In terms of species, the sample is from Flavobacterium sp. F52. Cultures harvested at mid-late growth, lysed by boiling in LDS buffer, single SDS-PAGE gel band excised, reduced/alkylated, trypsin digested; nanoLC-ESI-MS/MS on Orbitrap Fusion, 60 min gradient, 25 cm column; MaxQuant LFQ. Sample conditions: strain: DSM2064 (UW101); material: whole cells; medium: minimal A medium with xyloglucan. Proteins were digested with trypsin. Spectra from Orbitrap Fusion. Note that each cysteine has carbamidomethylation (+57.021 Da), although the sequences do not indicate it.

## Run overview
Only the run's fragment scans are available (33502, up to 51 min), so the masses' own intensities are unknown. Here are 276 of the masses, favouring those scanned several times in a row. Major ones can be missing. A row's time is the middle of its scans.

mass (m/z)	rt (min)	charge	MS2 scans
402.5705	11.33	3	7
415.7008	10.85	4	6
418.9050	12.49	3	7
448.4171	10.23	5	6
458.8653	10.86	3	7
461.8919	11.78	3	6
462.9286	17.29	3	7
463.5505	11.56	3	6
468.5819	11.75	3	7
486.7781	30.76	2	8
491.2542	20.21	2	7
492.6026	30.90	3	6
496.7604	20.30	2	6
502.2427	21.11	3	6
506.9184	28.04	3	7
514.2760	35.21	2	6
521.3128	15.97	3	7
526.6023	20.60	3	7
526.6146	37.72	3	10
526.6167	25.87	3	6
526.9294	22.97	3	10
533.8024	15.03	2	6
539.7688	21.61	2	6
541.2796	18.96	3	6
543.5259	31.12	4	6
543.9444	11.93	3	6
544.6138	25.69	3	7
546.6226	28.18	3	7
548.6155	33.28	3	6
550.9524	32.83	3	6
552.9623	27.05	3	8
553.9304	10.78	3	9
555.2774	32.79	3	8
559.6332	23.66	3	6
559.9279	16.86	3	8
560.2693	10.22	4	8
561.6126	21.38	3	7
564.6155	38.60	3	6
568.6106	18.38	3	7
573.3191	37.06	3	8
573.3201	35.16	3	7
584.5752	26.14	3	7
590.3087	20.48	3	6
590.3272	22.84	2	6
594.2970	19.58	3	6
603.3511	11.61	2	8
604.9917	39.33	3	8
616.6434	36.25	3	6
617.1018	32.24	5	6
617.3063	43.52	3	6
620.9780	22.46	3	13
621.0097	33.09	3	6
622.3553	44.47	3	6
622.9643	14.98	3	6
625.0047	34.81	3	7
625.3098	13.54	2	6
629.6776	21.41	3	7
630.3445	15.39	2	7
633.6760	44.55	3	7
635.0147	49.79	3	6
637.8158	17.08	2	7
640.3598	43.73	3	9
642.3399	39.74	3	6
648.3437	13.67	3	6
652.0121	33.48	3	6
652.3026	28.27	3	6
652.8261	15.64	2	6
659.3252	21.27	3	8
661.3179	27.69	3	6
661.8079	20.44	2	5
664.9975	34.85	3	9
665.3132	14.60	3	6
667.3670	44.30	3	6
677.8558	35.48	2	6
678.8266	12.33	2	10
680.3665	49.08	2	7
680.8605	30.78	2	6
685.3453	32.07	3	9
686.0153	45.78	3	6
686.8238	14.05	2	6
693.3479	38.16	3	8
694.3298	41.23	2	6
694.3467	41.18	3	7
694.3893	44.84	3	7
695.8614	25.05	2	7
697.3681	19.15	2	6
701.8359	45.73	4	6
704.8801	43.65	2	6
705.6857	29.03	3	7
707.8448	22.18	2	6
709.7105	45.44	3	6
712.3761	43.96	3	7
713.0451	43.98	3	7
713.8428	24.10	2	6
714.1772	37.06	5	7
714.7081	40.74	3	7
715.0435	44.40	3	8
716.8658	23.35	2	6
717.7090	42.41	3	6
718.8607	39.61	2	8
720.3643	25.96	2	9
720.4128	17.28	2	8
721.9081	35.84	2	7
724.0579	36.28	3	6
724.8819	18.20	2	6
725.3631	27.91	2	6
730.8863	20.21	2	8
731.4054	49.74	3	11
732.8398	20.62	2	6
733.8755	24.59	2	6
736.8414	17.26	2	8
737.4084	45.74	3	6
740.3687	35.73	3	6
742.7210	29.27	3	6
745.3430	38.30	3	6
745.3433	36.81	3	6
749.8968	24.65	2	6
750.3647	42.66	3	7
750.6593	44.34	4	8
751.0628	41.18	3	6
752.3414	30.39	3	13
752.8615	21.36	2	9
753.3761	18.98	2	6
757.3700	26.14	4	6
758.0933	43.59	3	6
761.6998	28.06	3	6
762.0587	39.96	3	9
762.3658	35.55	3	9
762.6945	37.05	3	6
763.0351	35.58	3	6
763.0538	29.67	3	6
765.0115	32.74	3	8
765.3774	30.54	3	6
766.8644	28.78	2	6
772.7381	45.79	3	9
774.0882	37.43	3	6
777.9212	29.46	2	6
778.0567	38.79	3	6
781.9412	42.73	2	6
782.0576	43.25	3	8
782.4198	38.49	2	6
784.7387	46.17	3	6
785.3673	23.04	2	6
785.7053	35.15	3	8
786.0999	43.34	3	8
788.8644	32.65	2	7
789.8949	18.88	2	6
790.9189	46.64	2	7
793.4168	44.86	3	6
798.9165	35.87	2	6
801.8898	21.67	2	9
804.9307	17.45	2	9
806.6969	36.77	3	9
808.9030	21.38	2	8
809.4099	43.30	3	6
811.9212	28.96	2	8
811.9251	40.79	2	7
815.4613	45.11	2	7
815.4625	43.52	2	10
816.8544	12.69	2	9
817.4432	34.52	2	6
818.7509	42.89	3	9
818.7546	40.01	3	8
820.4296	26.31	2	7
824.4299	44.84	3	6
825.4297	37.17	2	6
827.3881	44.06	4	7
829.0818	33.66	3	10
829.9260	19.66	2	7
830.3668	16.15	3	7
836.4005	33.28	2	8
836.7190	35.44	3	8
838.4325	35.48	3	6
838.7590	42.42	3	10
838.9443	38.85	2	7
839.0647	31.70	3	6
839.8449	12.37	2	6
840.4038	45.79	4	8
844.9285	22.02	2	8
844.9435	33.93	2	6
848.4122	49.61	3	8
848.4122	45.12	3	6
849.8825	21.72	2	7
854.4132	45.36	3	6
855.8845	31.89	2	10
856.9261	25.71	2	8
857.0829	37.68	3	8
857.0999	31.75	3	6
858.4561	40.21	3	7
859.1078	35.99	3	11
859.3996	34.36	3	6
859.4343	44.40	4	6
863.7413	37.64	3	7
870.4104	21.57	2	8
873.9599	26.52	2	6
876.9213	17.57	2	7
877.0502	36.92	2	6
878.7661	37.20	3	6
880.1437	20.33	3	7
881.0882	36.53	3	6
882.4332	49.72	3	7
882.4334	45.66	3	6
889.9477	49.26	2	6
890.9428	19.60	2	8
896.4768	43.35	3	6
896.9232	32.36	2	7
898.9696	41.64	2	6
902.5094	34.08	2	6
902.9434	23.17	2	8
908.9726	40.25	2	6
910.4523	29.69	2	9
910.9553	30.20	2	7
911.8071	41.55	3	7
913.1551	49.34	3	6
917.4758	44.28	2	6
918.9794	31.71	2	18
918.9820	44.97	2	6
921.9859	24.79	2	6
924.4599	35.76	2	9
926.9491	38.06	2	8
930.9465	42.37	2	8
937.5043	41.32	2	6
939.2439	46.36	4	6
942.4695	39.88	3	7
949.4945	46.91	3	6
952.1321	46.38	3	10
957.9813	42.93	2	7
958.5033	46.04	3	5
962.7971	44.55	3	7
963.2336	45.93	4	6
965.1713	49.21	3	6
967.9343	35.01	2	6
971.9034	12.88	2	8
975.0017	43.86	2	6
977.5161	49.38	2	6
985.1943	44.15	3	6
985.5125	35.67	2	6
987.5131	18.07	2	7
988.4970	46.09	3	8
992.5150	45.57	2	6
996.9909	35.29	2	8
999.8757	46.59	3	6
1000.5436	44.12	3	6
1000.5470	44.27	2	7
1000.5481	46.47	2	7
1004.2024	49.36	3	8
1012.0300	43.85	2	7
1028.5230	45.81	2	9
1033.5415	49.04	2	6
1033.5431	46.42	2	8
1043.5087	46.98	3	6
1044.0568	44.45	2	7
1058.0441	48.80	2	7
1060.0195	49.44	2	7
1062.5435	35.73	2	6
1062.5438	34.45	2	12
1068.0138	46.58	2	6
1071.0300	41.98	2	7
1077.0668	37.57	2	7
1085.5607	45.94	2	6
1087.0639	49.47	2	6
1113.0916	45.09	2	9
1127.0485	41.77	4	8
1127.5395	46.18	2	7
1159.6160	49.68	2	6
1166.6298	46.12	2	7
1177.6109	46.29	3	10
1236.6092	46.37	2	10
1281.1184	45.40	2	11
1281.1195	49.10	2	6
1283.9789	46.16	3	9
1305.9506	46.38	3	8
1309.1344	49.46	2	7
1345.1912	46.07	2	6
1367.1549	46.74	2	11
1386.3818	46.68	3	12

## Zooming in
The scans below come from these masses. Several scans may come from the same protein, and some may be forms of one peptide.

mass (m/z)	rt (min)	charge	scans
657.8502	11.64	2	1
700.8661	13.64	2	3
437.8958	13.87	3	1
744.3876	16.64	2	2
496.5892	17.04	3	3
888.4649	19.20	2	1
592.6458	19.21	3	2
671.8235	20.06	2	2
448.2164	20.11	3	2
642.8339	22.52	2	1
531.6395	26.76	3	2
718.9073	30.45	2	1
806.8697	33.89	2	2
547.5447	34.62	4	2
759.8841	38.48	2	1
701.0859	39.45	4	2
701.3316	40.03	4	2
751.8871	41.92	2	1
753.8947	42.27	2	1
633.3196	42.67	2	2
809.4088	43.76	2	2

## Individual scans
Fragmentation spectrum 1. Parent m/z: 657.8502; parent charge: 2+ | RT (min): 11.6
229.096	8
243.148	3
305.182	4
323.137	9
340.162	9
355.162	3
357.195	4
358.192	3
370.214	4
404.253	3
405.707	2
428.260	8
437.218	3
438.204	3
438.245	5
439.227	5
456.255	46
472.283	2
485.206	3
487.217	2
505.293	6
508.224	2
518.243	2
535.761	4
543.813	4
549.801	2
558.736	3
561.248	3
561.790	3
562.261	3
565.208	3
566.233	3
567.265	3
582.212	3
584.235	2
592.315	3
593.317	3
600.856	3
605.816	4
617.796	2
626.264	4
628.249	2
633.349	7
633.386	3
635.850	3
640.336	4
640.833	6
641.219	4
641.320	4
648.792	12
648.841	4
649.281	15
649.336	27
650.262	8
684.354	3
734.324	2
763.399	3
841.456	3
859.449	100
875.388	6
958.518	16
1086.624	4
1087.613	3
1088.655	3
Best candidate: NNKVPEQTVTGK
Estimated confidence: firm, 99%
Protein: Por secretion system C-terminal sorting domain-containing protein (NU08_4542, A0A444VSI7, Flavobacterium anhuiense)
Labelled peaks:
229.10 b2
305.18 y3
340.16 b3-NH3
355.16 internal-PEQ
404.25 y4
405.71 b7++
428.26 a4
438.25 b4-H2O
439.23 b4-NH3
456.26 b4
505.29 y5
543.81 y10++
592.32 y11-NH3++
633.35 y6
648.84 precursor-H2O++
649.34 precursor-NH3++
841.46 y8-H2O
859.45 y8
958.52 y9
1086.62 y10

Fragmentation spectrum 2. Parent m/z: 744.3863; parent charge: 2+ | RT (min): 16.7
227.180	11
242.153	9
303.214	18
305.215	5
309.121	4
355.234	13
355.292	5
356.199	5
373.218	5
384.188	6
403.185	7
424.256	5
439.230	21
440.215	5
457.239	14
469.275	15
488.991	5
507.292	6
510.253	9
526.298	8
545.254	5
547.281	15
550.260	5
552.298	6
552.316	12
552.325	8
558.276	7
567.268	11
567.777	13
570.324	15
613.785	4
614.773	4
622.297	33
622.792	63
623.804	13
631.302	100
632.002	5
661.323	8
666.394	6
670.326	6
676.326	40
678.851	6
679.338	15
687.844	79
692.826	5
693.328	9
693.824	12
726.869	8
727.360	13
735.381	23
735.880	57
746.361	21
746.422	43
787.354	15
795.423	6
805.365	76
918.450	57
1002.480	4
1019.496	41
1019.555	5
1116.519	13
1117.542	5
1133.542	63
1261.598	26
Best candidate: ILQNTIEEEDKR
Estimated confidence: firm, 99%
Protein: RNA polymerase sigma 54 subunit RpoN (NU08_1593, A0A444W068, Flavobacterium anhuiense)
Labelled peaks:
303.21 y2
355.23 b3
403.19 y6++
457.24 internal-LQNT
469.28 b4
510.25 y8++
547.28 y4
552.32 b5-H2O
567.27 y9++
570.32 b5
622.30 y10-H2O++
622.79 y10-NH3++
631.30 y10++
676.33 y5
687.84 y11++
735.38 precursor-H2O++
735.88 precursor-NH3++
787.35 y6-H2O
795.42 b7-NH3
805.37 y6
918.45 y7
1002.48 y8-NH3
1019.50 y8
1116.52 y9-NH3
1133.54 y9
1261.60 y10

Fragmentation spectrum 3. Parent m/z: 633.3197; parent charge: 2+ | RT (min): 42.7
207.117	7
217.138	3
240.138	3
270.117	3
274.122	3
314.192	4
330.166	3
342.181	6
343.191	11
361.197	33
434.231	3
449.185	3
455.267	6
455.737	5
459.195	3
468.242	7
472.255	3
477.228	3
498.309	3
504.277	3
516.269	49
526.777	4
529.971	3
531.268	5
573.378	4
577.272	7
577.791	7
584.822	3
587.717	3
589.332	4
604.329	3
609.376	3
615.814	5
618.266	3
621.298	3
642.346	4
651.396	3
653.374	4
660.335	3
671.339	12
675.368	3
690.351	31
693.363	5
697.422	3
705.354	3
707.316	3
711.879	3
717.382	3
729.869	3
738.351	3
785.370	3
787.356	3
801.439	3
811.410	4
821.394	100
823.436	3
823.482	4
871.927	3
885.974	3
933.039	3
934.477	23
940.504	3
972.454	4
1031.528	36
Best candidate: SFPLMITDWR
Estimated confidence: firm, 99%
Protein: Glycosyl hydrolases family 2, sugar binding domain (BB050_01796, A0AAC9D3K8, Flavobacterium anhuiense)
Labelled peaks:
330.17 internal-ITD
342.18 internal-PLM
361.20 y2
455.27 internal-PLMI
459.20 y3-NH3
516.27 y8++
577.27 y4
671.34 internal-PLMITD
690.35 y5
821.39 y6
934.48 y7
1031.53 y8

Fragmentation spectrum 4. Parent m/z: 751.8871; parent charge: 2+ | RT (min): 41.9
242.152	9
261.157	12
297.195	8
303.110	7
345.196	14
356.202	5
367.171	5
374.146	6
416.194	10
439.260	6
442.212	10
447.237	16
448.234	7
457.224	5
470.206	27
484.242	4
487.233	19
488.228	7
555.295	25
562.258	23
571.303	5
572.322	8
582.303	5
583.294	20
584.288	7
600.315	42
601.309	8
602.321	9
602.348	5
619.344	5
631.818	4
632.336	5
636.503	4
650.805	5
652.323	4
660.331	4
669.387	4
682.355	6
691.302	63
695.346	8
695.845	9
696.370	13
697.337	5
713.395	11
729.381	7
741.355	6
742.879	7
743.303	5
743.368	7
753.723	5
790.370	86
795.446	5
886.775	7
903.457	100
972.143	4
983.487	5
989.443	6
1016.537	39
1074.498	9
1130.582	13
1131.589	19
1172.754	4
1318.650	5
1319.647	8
Best candidate: LAGMNLLVEDWGGK
Estimated confidence: firm, 99%
Protein: Translation initiation factor IF-2 (infB, A0A444VUC0, Flavobacterium anhuiense)
Labelled peaks:
242.15 b3
261.16 y3
303.11 internal-GMN
374.15 internal-AGMN
416.19 internal-GMNL
447.24 y4
470.21 b5-NH3
487.23 b5
562.26 y5
572.32 a6
582.30 b6-H2O
583.29 b6-NH3
600.32 b6
691.30 y6
695.35 y13++
695.85 y13++ isotope
696.37 b7-NH3
713.40 b7
742.88 precursor-H2O++
743.37 precursor-NH3++
790.37 y7
795.45 b8-NH3
903.46 y8
1016.54 y9
1130.58 y10
1318.65 y12
1319.65 y12 isotope

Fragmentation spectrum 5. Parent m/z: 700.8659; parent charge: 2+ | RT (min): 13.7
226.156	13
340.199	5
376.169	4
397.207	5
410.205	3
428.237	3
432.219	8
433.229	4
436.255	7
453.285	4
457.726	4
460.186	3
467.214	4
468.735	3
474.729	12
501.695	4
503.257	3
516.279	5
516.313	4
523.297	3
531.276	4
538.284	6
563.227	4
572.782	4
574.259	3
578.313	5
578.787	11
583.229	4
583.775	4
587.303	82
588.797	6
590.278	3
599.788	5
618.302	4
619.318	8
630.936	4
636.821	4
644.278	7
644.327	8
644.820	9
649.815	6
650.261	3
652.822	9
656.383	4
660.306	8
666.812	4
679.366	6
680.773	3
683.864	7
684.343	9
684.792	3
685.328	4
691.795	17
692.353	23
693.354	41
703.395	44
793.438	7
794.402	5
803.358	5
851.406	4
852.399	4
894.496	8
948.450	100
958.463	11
Best candidate: LNPKPGGSFAGNNK
Estimated confidence: good, 90%
Protein: RNA polymerase sigma 54 subunit RpoN (NU08_1593, A0A444W068, Flavobacterium anhuiense)
Labelled peaks:
226.16 internal-PK
340.20 internal-NPK
432.22 y4
436.26 b4-NH3
453.29 b4
474.73 y10++
503.26 y5
578.79 y12-NH3++
587.30 y12++
644.33 y13++
692.35 precursor-NH3++
851.41 y9
948.45 y10

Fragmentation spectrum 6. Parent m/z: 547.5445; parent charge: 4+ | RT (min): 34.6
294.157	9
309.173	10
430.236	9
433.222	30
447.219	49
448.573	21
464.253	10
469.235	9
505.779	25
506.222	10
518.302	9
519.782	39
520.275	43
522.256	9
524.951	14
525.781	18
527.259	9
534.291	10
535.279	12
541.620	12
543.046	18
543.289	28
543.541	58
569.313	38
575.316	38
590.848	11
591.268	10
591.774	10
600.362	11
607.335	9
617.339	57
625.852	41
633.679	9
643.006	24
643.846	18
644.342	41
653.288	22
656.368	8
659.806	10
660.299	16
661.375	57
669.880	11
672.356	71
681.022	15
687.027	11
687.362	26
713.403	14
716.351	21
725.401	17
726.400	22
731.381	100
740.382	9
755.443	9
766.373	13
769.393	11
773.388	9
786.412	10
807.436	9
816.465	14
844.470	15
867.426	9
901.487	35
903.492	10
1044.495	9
Best candidate: RFELANIGHVIAQYKGENK
Estimated confidence: firm, 99%
Labelled peaks:
294.16 internal-GHV
309.17 b5++
433.22 b3
447.22 y4
448.57 y12+++
469.24 y8++
519.78 b9++
525.78 y9++
543.05 precursor-H2O++++
543.29 precursor-NH3++++
543.54 precursor-NH3++++ isotope
569.31 b10++
575.32 y5
617.34 b5
625.85 b11++
643.01 b17+++
643.85 y11++
661.38 b12++
672.36 y12++
681.02 b18+++
725.40 b13++
731.38 b6
844.47 b7
901.49 b8

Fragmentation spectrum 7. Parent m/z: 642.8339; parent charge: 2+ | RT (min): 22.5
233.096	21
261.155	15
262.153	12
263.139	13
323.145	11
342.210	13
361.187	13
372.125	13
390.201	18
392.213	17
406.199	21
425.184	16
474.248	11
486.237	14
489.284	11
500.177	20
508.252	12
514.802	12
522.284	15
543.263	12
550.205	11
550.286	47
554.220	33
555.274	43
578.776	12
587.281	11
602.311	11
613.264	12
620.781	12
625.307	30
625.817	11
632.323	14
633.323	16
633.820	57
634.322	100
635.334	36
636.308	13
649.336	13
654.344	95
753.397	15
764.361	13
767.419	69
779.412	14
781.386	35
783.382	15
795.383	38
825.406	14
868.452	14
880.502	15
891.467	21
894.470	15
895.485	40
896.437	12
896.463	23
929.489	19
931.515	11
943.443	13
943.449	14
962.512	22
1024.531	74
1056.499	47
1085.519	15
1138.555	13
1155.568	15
Best candidate: KVNFYEIENK selected as M+1
Estimated confidence: firm, 99%
Labelled peaks:
261.16 y2
342.21 b3
361.19 internal-VNF
390.20 y3
406.20 internal-YEI
425.18 internal-NFY
489.28 b4
554.22 internal-NFYE
632.32 y5
633.32 precursor-H2O++
633.82 precursor-NH3++
634.32 precursor-NH3++ isotope
764.36 b6-NH3
781.39 b6
795.38 y6
894.47 b7
1056.50 y8
1155.57 y9

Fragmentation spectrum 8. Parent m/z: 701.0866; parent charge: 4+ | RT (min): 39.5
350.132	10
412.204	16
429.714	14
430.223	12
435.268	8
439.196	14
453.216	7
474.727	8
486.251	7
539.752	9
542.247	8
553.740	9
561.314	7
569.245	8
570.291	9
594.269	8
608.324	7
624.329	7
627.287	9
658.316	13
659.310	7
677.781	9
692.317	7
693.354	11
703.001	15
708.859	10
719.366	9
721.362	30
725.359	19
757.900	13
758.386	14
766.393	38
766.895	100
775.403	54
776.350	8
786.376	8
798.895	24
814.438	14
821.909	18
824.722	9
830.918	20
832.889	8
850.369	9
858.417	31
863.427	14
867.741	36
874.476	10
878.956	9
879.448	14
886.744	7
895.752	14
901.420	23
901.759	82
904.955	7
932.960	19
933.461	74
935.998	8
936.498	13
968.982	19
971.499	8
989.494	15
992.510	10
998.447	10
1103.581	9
Best candidate: VTEDNRNFTQFSDLYIHNGDFLR
Estimated confidence: firm, 99%
Labelled peaks:
350.13 internal-FSD
429.71 y7++
435.27 y3
486.25 y8++
594.27 b10-H2O++
624.33 y10++
658.32 y16+++
721.36 y6
725.36 y12++
786.38 y19+++
798.90 y13++
824.72 y20+++
858.42 y7
867.74 y21+++
901.42 y22+++
971.50 y8
Looks chimeric with: YAGFEPANFLDVGGTADAKR, 3+, precursor 700.34. Ions: b4 439.20, y8 775.40, b8 850.37, y9 874.48, y10 989.49

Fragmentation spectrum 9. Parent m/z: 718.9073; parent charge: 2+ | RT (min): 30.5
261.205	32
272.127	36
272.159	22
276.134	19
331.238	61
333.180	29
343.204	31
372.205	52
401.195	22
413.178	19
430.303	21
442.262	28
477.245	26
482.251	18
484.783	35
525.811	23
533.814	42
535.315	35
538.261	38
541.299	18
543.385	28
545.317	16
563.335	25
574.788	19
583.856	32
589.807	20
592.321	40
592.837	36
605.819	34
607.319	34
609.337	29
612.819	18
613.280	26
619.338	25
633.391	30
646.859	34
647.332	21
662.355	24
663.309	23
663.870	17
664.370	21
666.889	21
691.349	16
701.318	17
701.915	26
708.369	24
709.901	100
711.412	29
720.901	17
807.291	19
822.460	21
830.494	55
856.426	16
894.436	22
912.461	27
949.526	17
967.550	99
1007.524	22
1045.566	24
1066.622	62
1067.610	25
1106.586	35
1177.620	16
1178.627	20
Best candidate: DGVVVHTGELVALK
Estimated confidence: firm, 99%
Protein: Translation initiation factor IF-2 (infB, A0A444VUC0, Flavobacterium anhuiense)
Labelled peaks:
272.13 b3
331.24 y3
430.30 y4
533.81 y10++
543.39 y5
607.32 b6
708.37 b7
709.90 precursor-H2O++
830.49 y8
894.44 b9
967.55 y9
1007.52 b10
1066.62 y10
1106.59 b11
1177.62 b12
1178.63 b12 isotope

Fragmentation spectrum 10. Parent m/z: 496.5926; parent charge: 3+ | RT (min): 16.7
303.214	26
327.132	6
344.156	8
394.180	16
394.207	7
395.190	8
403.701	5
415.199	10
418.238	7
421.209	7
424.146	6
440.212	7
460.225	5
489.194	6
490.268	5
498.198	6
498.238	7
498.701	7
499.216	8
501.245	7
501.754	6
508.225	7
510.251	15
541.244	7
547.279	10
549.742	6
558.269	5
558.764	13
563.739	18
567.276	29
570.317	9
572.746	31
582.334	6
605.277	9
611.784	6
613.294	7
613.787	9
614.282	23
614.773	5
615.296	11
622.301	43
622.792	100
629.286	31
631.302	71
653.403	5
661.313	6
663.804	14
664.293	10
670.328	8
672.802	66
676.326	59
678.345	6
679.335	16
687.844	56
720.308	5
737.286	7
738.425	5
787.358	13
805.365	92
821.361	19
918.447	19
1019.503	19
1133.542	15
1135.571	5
Same neutral mass as scan 2, at another charge and at about the same time. The peaks in common include scan 2's y6, y7, y8, y8++, y9, y9++, y10++ and y11++.
Best candidate: ILQNTIEEEDKR
Estimated confidence: firm, 99%
Protein: RNA polymerase sigma 54 subunit RpoN (NU08_1593, A0A444W068, Flavobacterium anhuiense)
Labelled peaks:
303.21 y2
344.16 internal-QNT
394.18 y6-H2O++
418.24 y3
501.25 y8-H2O++
510.25 y8++
547.28 y4
558.27 y9-H2O++
558.76 y9-NH3++
567.28 y9++
570.32 b5
622.30 y10-H2O++
622.79 y10-NH3++
631.30 y10++
676.33 y5
679.34 y11-NH3++
687.84 y11++
787.36 y6-H2O
805.37 y6
918.45 y7
1019.50 y8
1133.54 y9

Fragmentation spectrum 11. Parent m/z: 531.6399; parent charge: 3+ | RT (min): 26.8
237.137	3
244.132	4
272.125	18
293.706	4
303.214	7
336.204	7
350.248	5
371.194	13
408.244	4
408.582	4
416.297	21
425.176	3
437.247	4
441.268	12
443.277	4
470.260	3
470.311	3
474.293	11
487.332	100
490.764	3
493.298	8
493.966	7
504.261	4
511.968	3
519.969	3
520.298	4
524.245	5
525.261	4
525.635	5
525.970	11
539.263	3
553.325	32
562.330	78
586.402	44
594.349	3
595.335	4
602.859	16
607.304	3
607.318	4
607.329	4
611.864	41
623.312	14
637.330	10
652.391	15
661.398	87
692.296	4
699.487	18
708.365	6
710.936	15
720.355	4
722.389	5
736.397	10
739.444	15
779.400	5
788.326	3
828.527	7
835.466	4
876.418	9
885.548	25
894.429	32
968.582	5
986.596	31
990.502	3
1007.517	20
Relative to scan 9, this peptide measures about 156.10 Da heavier. Shared peaks include that scan's b3, b6, b7, b9 and b10. Moved by the same mass, divided by the ion's charge: that scan's y3 to 487.33 (y4 here), y4 to 586.40 (y5 here), y5 to 699.49 (y6 here), y8 to 986.60 (y9 here), y10++ to 611.86 (y11++ here).
Best candidate: DGVVVHTGELVALKR
Estimated confidence: firm, 99%
Protein: Translation initiation factor IF-2 (infB, A0A444VUC0, Flavobacterium anhuiense)
Labelled peaks:
244.13 a3
272.13 b3
293.71 y5++
303.21 y2
336.20 internal-VVH
350.25 y6++
371.19 b4
416.30 y3
425.18 internal-HTGE
437.25 internal-VVHT
441.27 y12+++
443.28 y8++
470.26 b5
470.31 y4-NH3
474.29 y13+++
487.33 y4
493.30 y14+++
504.26 b10++
525.64 precursor-H2O+++
525.97 precursor-NH3+++
553.33 y10-H2O++
562.33 y10++
586.40 y5
602.86 y11-H2O++
607.32 b6
611.86 y11++
652.39 y12-H2O++
661.40 y12++
699.49 y6
708.37 b7
710.94 y13++
739.44 y14++
828.53 y7
876.42 b9-H2O
885.55 y8
894.43 b9
968.58 y9-H2O
986.60 y9
1007.52 b10

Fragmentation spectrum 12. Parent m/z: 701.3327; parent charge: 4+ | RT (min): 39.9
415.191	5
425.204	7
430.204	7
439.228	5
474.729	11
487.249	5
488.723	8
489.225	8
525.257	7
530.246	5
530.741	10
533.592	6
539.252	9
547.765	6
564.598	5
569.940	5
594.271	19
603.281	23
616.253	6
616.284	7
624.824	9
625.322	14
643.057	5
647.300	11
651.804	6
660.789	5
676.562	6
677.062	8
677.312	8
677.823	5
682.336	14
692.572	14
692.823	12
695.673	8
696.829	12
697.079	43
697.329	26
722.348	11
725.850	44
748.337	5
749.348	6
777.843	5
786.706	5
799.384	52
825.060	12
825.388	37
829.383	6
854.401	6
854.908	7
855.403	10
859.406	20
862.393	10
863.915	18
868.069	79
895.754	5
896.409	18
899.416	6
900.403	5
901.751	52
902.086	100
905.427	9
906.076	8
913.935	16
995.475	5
Relative to scan 8, this peptide measures about 0.98 Da heavier. Moved by the same mass, divided by the ion's charge: scan 8's y6 to 722.35, y7 to 859.41, y7++ to 430.20, y10++ to 624.82, y12++ to 725.85.
Best candidate: VTEDNRNFTQFSDLYIHN[Deamidated]GDFLR
Estimated confidence: good, 85%
Close rivals: something else (speculative, 15%)
Labelled peaks:
415.19 b7++
430.20 y7++
488.72 b8++
489.23 b8++ isotope
530.25 b9-H2O++
530.74 b9-NH3++
539.25 b9++
594.27 b10-H2O++
603.28 b10++
624.82 y10++
676.56 y22++++
682.34 y11++
696.83 precursor-H2O++++
697.08 precursor-NH3++++
697.33 b6-H2O
722.35 y6
725.85 y12++
777.84 b13++
786.71 y19+++
799.38 y13++
825.06 y20+++
825.39 b14-H2O++
829.38 b7
854.40 y14-H2O++
854.91 y14-NH3++
855.40 y14-NH3++ isotope
859.41 y7
868.07 y21+++
901.75 y22+++
902.09 y22+++ isotope
905.43 y15-NH3++
913.94 y15++

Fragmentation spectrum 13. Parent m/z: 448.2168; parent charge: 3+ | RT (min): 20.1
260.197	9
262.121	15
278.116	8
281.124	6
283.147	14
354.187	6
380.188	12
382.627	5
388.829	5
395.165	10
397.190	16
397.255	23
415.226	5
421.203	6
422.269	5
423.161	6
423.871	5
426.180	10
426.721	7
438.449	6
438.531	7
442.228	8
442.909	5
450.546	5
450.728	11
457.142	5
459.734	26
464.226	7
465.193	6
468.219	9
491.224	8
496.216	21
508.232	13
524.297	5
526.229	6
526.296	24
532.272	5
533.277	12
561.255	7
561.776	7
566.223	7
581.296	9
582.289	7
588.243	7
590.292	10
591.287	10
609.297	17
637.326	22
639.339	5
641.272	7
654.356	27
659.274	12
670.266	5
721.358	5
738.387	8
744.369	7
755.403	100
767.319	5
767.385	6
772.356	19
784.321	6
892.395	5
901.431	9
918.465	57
Best candidate: YGGFYTQEHIK
Estimated confidence: firm, 99%
Labelled peaks:
260.20 y2
278.12 b3
395.17 internal-QEH
397.26 y3
450.73 y7-H2O++
459.73 y7++
496.22 internal-TQEH
526.30 y4
533.28 y8++
561.78 y9++
581.30 y10-H2O++
588.24 b5
590.29 y10++
637.33 y5-NH3
654.36 y5
738.39 y6-NH3
755.40 y6
901.43 y7-NH3
918.47 y7

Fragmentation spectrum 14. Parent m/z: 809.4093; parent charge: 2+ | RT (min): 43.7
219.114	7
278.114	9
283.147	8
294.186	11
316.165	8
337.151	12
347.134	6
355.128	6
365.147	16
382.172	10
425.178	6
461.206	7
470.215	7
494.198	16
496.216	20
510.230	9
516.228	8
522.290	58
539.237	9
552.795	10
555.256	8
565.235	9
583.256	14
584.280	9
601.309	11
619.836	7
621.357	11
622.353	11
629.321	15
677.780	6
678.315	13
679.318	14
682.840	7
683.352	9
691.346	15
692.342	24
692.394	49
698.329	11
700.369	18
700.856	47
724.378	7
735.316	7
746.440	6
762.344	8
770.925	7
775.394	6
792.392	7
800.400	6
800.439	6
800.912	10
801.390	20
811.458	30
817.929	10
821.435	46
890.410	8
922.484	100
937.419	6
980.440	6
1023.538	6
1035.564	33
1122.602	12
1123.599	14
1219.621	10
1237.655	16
Best candidate: AFYNSLTEAVDLFK
Estimated confidence: firm, 99%
Labelled peaks:
219.11 b2
278.11 internal-YN
294.19 y2
347.13 internal-YNS-H2O
365.15 internal-YNS
382.17 b3
425.18 internal-FYN
496.22 b4
522.29 y4
552.80 y10-H2O++
555.26 a5
565.24 b5-H2O
583.26 b5
621.36 y5
678.32 b6-H2O
679.32 b6-NH3
691.35 y12-H2O++
692.39 y6
800.40 precursor-H2O++
821.44 y7
922.48 y8
980.44 b9-NH3
1035.56 y9
1122.60 y10
1123.60 y10 isotope
1219.62 y11-NH3

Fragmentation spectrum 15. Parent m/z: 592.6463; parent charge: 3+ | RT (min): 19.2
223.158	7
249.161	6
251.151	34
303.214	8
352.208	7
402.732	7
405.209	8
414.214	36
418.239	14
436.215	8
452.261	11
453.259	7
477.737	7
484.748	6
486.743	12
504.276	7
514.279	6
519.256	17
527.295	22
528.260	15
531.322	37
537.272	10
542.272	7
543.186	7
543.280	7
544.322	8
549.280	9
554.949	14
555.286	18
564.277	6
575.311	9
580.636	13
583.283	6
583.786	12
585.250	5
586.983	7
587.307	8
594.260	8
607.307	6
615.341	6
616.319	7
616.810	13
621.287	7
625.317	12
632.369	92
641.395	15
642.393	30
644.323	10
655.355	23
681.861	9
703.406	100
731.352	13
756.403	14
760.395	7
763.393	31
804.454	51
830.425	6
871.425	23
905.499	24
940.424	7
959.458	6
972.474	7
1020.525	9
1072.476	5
Best candidate: LHYIQTDTTATLDRK
Estimated confidence: firm, 99%
Labelled peaks:
223.16 a2
251.15 b2
303.21 y2
352.21 y6++
402.73 y7++
405.21 internal-YIQ
414.21 b3
418.24 y3
436.22 b7++
453.26 y8++
477.74 b8-H2O++
486.74 b8++
527.30 b4
528.26 b9-H2O++
531.32 y4
537.27 b9++
542.27 internal-HYIQ
554.95 y14+++
555.29 y14+++ isotope
564.28 b10-NH3++
615.34 y5-NH3
616.32 y11-H2O++
616.81 y11-NH3++
625.32 y11++
632.37 y5
655.36 b5
681.86 y12++
703.41 y6
756.40 b6
763.39 y13++
804.45 y7
871.43 b7
905.50 y8
972.47 b8
1020.53 y9

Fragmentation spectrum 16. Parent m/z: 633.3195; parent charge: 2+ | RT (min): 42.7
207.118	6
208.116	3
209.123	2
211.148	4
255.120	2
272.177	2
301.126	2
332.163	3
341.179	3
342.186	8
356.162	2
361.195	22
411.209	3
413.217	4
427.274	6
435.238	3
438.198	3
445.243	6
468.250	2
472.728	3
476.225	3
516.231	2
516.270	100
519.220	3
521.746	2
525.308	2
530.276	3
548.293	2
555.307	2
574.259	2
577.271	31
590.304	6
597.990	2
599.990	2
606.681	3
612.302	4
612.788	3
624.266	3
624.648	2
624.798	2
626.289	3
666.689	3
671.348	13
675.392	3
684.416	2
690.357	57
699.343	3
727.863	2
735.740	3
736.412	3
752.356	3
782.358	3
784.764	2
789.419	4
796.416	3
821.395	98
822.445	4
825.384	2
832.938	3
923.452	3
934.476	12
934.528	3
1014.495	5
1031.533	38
The same precursor as scan 3 and at about the same time. Recurring here: scan 3's y2, y4, y5, y6, y7, y8 and y8++.
Best candidate: SFPLMITDWR
Estimated confidence: firm, 99%
Protein: Glycosyl hydrolases family 2, sugar binding domain (BB050_01796, A0AAC9D3K8, Flavobacterium anhuiense)
Labelled peaks:
332.16 b3
342.19 internal-PLM
361.20 y2
445.24 b4
476.23 y3
516.27 y8++
577.27 y4
690.36 y5
821.40 y6
934.48 y7
1014.50 y8-NH3
1031.53 y8

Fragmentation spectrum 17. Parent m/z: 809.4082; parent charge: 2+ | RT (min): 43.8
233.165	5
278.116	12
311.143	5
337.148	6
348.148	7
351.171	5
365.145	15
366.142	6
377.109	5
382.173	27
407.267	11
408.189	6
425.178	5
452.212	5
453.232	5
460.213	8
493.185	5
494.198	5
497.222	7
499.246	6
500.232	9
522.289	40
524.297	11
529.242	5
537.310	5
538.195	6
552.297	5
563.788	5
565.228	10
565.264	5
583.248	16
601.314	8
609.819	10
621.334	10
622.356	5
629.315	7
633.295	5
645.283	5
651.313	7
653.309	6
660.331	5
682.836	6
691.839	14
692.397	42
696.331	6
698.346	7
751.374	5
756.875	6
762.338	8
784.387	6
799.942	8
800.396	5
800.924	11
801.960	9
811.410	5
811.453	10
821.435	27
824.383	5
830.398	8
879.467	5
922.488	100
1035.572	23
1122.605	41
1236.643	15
The same precursor as scan 14 and at about the same time. Recurring here: that scan's b3, b5, y4, y6, y7, y8, y9 and y10.
Best candidate: AFYNSLTEAVDLFK
Estimated confidence: firm, 99%
Labelled peaks:
365.15 internal-YNS
382.17 b3
407.27 y3
425.18 internal-FYN
453.23 y8-NH3++
522.29 y4
583.25 b5
609.82 y11-H2O++
691.84 y12-NH3++
692.40 y6
696.33 b6
800.40 precursor-H2O++
821.44 y7
922.49 y8
1035.57 y9
1122.61 y10
1236.64 y11

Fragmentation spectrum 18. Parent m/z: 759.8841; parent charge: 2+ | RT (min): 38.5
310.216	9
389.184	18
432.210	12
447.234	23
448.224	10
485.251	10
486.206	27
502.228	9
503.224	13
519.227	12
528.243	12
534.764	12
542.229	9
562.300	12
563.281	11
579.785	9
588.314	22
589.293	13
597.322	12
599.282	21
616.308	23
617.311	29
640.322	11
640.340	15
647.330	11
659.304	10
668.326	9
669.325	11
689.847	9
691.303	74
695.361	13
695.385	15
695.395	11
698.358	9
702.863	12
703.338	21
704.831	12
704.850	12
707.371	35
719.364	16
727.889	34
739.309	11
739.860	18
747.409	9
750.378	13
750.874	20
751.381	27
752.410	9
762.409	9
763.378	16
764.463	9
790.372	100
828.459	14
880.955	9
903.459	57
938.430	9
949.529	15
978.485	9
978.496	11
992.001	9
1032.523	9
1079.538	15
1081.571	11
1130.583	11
Relative to scan 4, the neutral mass is about 15.99 Da heavier. Recurring here: scan 4's y4, y6, y7, y8 and y10. Shifted by that mass, divided by the ion's charge: scan 4's b5 to 503.22, b6 to 616.31, y13++ to 703.34.
Best candidate: LAGM[Oxidation]NLLVEDWGGK
Estimated confidence: firm, 99%
Protein: Translation initiation factor IF-2 (infB, A0A444VUC0, Flavobacterium anhuiense)
Labelled peaks:
389.18 b4
447.23 y4
486.21 b5-NH3
503.22 b5
588.31 a6
599.28 b6-NH3
616.31 b6
659.30 y12-NH3++
691.30 y6
703.34 y13++
750.87 precursor-H2O++
751.38 precursor-NH3++
764.46 b8-CH4SO
790.37 y7
828.46 b8
903.46 y8
1130.58 y10

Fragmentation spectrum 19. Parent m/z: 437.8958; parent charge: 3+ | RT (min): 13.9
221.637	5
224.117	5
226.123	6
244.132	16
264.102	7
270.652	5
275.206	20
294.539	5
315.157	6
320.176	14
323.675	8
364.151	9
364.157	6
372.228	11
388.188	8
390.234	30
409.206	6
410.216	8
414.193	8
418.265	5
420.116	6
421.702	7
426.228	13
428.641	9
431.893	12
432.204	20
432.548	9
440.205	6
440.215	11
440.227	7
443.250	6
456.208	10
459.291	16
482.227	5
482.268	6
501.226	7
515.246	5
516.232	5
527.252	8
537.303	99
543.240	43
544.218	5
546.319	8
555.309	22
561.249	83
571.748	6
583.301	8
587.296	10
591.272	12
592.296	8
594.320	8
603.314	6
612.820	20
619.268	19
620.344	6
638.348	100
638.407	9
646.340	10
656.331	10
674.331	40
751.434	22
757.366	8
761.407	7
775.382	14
Best candidate: SDKTEITFDKK
Estimated confidence: firm, 99%
Labelled peaks:
275.21 y2
364.15 internal-TFD
372.23 y3-H2O
388.19 b7++
390.23 y3
414.19 b4-H2O
431.89 precursor-H2O+++
432.20 b4
482.27 y8-H2O++
537.30 y4
543.24 b5-H2O
544.22 b5-NH3
555.31 y9++
561.25 b5
612.82 y10++
620.34 y5-H2O
638.35 y5
646.34 a6
656.33 b6-H2O
674.33 b6
751.43 y6
757.37 b7-H2O
775.38 b7

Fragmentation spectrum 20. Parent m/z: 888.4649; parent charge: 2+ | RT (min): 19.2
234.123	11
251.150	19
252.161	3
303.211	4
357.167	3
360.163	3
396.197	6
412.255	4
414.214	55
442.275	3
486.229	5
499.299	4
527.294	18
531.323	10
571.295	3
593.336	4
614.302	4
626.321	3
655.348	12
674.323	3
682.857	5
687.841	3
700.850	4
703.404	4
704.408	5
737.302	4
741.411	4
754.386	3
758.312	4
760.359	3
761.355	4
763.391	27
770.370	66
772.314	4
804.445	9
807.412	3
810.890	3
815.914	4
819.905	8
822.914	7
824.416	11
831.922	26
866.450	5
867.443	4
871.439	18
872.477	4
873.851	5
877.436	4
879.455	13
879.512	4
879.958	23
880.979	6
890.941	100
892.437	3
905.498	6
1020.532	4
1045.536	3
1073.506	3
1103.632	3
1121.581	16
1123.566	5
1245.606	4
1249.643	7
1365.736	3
The same neutral mass as scan 15, in a different charge state and at about the same time. The peaks in common include scan 15's b7, y2, y4, y6, y7, y8, y9 and y13++.
Best candidate: LHYIQTDTTATLDRK
Estimated confidence: firm, 99%
Labelled peaks:
251.15 b2
303.21 y2
396.20 b3-H2O
414.21 b3
499.30 a4
527.29 b4
531.32 y4
614.30 b11-H2O++
655.35 b5
703.40 y6
754.39 y13-H2O++
763.39 y13++
804.45 y7
822.91 y14-H2O++
831.92 y14++
871.44 b7
879.46 precursor-H2O++
879.96 precursor-NH3++
905.50 y8
1020.53 y9
1073.51 b9
1121.58 y10
1245.61 b11
1249.64 y11

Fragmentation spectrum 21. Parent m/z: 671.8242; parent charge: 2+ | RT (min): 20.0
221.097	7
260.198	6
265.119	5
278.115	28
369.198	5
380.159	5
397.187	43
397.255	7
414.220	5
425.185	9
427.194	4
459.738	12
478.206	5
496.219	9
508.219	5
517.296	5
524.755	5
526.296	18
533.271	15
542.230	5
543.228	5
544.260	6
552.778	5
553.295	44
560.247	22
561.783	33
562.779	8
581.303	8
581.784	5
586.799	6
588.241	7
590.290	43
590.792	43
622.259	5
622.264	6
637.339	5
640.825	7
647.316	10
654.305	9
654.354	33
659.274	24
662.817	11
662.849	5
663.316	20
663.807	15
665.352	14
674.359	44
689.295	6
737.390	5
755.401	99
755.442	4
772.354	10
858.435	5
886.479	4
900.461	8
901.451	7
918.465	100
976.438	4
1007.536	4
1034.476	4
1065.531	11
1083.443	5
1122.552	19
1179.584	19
Same neutral mass as scan 13, at another charge and at about the same time. Recurring here: scan 13's y4, y5, y6, y7, y7++, y8++, y9++ and y10++.
Best candidate: YGGFYTQEHIK
Estimated confidence: firm, 99%
Labelled peaks:
260.20 y2
265.12 internal-YT
278.12 b3
369.20 y6-H2O++
397.19 a4
397.26 y3
425.19 b4
459.74 y7++
496.22 internal-TQEH
524.76 y8-NH3++
526.30 y4
533.27 y8++
542.23 b9++
552.78 y9-H2O++
560.25 a5
561.78 y9++
581.78 y10-NH3++
588.24 b5
590.29 y10++
590.79 y10++ isotope
637.34 y5-NH3
654.35 y5
662.82 precursor-H2O++
663.32 precursor-NH3++
689.30 b6
737.39 y6-H2O
755.40 y6
900.46 y7-H2O
901.45 y7-NH3
918.47 y7
1065.53 y8
1083.44 b9
1122.55 y9
1179.58 y10

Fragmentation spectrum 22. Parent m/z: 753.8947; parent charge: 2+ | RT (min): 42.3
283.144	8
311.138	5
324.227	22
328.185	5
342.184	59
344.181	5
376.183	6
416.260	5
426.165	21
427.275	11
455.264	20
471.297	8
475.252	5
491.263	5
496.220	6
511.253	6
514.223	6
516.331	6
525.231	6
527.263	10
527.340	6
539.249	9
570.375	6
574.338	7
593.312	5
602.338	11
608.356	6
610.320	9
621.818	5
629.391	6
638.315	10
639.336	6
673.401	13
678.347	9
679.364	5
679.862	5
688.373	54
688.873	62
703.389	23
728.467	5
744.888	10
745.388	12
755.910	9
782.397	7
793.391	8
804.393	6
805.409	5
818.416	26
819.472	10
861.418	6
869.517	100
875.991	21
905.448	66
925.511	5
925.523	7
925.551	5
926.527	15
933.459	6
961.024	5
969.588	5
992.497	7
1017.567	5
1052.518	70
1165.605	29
Best candidate: MPLLFSDGMVLQR
Estimated confidence: fair, 65%
Close rivals: MPLIFSDGMVLQR (speculative, 30%)
I/L variants: identical fragment masses.
Protein: Glycosyl hydrolases family 2, sugar binding domain (BB050_01796, A0AAC9D3K8, Flavobacterium anhuiense)
Labelled peaks (first sequence):
324.23 internal-PLL
342.18 b3
416.26 y3
427.28 a4
455.26 b4
471.30 internal-PLLF
574.34 a5
602.34 b5
679.36 y12-H2O++
679.86 y12-NH3++
688.37 y12++
688.87 y12++ isotope
703.39 y6
744.89 precursor-H2O++
745.39 precursor-H2O++ isotope
804.39 b7
818.42 y7
861.42 b8
905.45 y8
1052.52 y9
1165.61 y10

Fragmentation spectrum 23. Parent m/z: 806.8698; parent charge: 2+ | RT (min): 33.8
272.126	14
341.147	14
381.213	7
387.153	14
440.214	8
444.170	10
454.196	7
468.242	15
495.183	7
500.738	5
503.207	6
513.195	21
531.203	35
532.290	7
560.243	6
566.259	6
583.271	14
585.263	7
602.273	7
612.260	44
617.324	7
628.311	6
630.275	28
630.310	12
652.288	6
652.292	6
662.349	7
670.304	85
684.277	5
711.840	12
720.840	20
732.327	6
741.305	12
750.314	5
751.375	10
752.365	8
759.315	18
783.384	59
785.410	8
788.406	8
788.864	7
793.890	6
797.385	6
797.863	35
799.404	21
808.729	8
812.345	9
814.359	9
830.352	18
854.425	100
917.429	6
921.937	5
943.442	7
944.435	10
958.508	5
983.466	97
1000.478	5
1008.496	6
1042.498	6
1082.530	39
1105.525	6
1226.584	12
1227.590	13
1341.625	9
Best candidate: GDVDGSVEALSDSFSK
Estimated confidence: firm, 99%
Protein: Translation initiation factor IF-2 (infB, A0A444VUC0, Flavobacterium anhuiense)
Labelled peaks:
272.13 b3
381.21 y3
387.15 b4
444.17 b5
468.24 y4
503.21 a6
513.20 b6-H2O
531.20 b6
583.27 y5
612.26 b7-H2O
630.28 b7
652.29 y6-H2O
670.30 y6
711.84 y14-H2O++
720.84 y14++
741.31 b8-H2O
759.32 b8
783.38 y7
797.86 precursor-H2O++
812.35 b9-H2O
830.35 b9
854.43 y8
943.44 b10
983.47 y9
1082.53 y10
1226.58 y12
1227.59 y12 isotope
1341.63 y13

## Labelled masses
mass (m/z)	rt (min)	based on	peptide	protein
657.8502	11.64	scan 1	NNKVPEQTVTGK	Por secretion system C-terminal sorting domain-containing protein (A0A444VSI7)
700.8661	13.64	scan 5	LNPKPGGSFAGNNK	RNA polymerase sigma 54 subunit RpoN (A0A444W068)
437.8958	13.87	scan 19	SDKTEITFDKK	-
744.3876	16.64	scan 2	ILQNTIEEEDKR	RNA polymerase sigma 54 subunit RpoN (A0A444W068)
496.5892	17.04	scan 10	ILQNTIEEEDKR	RNA polymerase sigma 54 subunit RpoN (A0A444W068)
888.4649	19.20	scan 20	LHYIQTDTTATLDRK	-
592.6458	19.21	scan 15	LHYIQTDTTATLDRK	-
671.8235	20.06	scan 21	YGGFYTQEHIK	-
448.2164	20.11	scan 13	YGGFYTQEHIK	-
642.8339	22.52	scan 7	KVNFYEIENK selected as M+1	-
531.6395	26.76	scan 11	DGVVVHTGELVALKR	infB
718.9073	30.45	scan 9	DGVVVHTGELVALK	infB
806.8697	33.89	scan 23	GDVDGSVEALSDSFSK	infB
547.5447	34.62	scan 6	RFELANIGHVIAQYKGENK	-
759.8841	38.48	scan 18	LAGM[Oxidation]NLLVEDWGGK	infB
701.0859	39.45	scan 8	VTEDNRNFTQFSDLYIHNGDFLR	-
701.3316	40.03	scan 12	VTEDNRNFTQFSDLYIHN[Deamidated]GDFLR	-
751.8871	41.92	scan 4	LAGMNLLVEDWGGK	infB
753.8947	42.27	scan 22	MPLLFSDGMVLQR (I or L uncertain)	Glycosyl hydrolases family 2, sugar binding domain (A0AAC9D3K8)
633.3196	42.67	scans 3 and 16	SFPLMITDWR	Glycosyl hydrolases family 2, sugar binding domain (A0AAC9D3K8)
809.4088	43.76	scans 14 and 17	AFYNSLTEAVDLFK	-

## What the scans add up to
- Scans 2, 5 and 10: 2 peptides of RNA polymerase sigma 54 subunit RpoN (NU08_1593, A0A444W068, Flavobacterium anhuiense). These scans cover residues 255-268 and 433-444 of its 486 residues.
- Scans 3, 16 and 22: 2 peptides of Glycosyl hydrolases family 2, sugar binding domain (BB050_01796, A0AAC9D3K8, Flavobacterium anhuiense). These scans cover residues 22-34 and 438-447 of its 648 residues.
- Scans 4, 9, 11, 18 and 23: 4 peptides of Translation initiation factor IF-2 (infB, A0A444VUC0, Flavobacterium anhuiense). These scans cover residues 582-595, 763-778 and 901-915 of its 958 residues.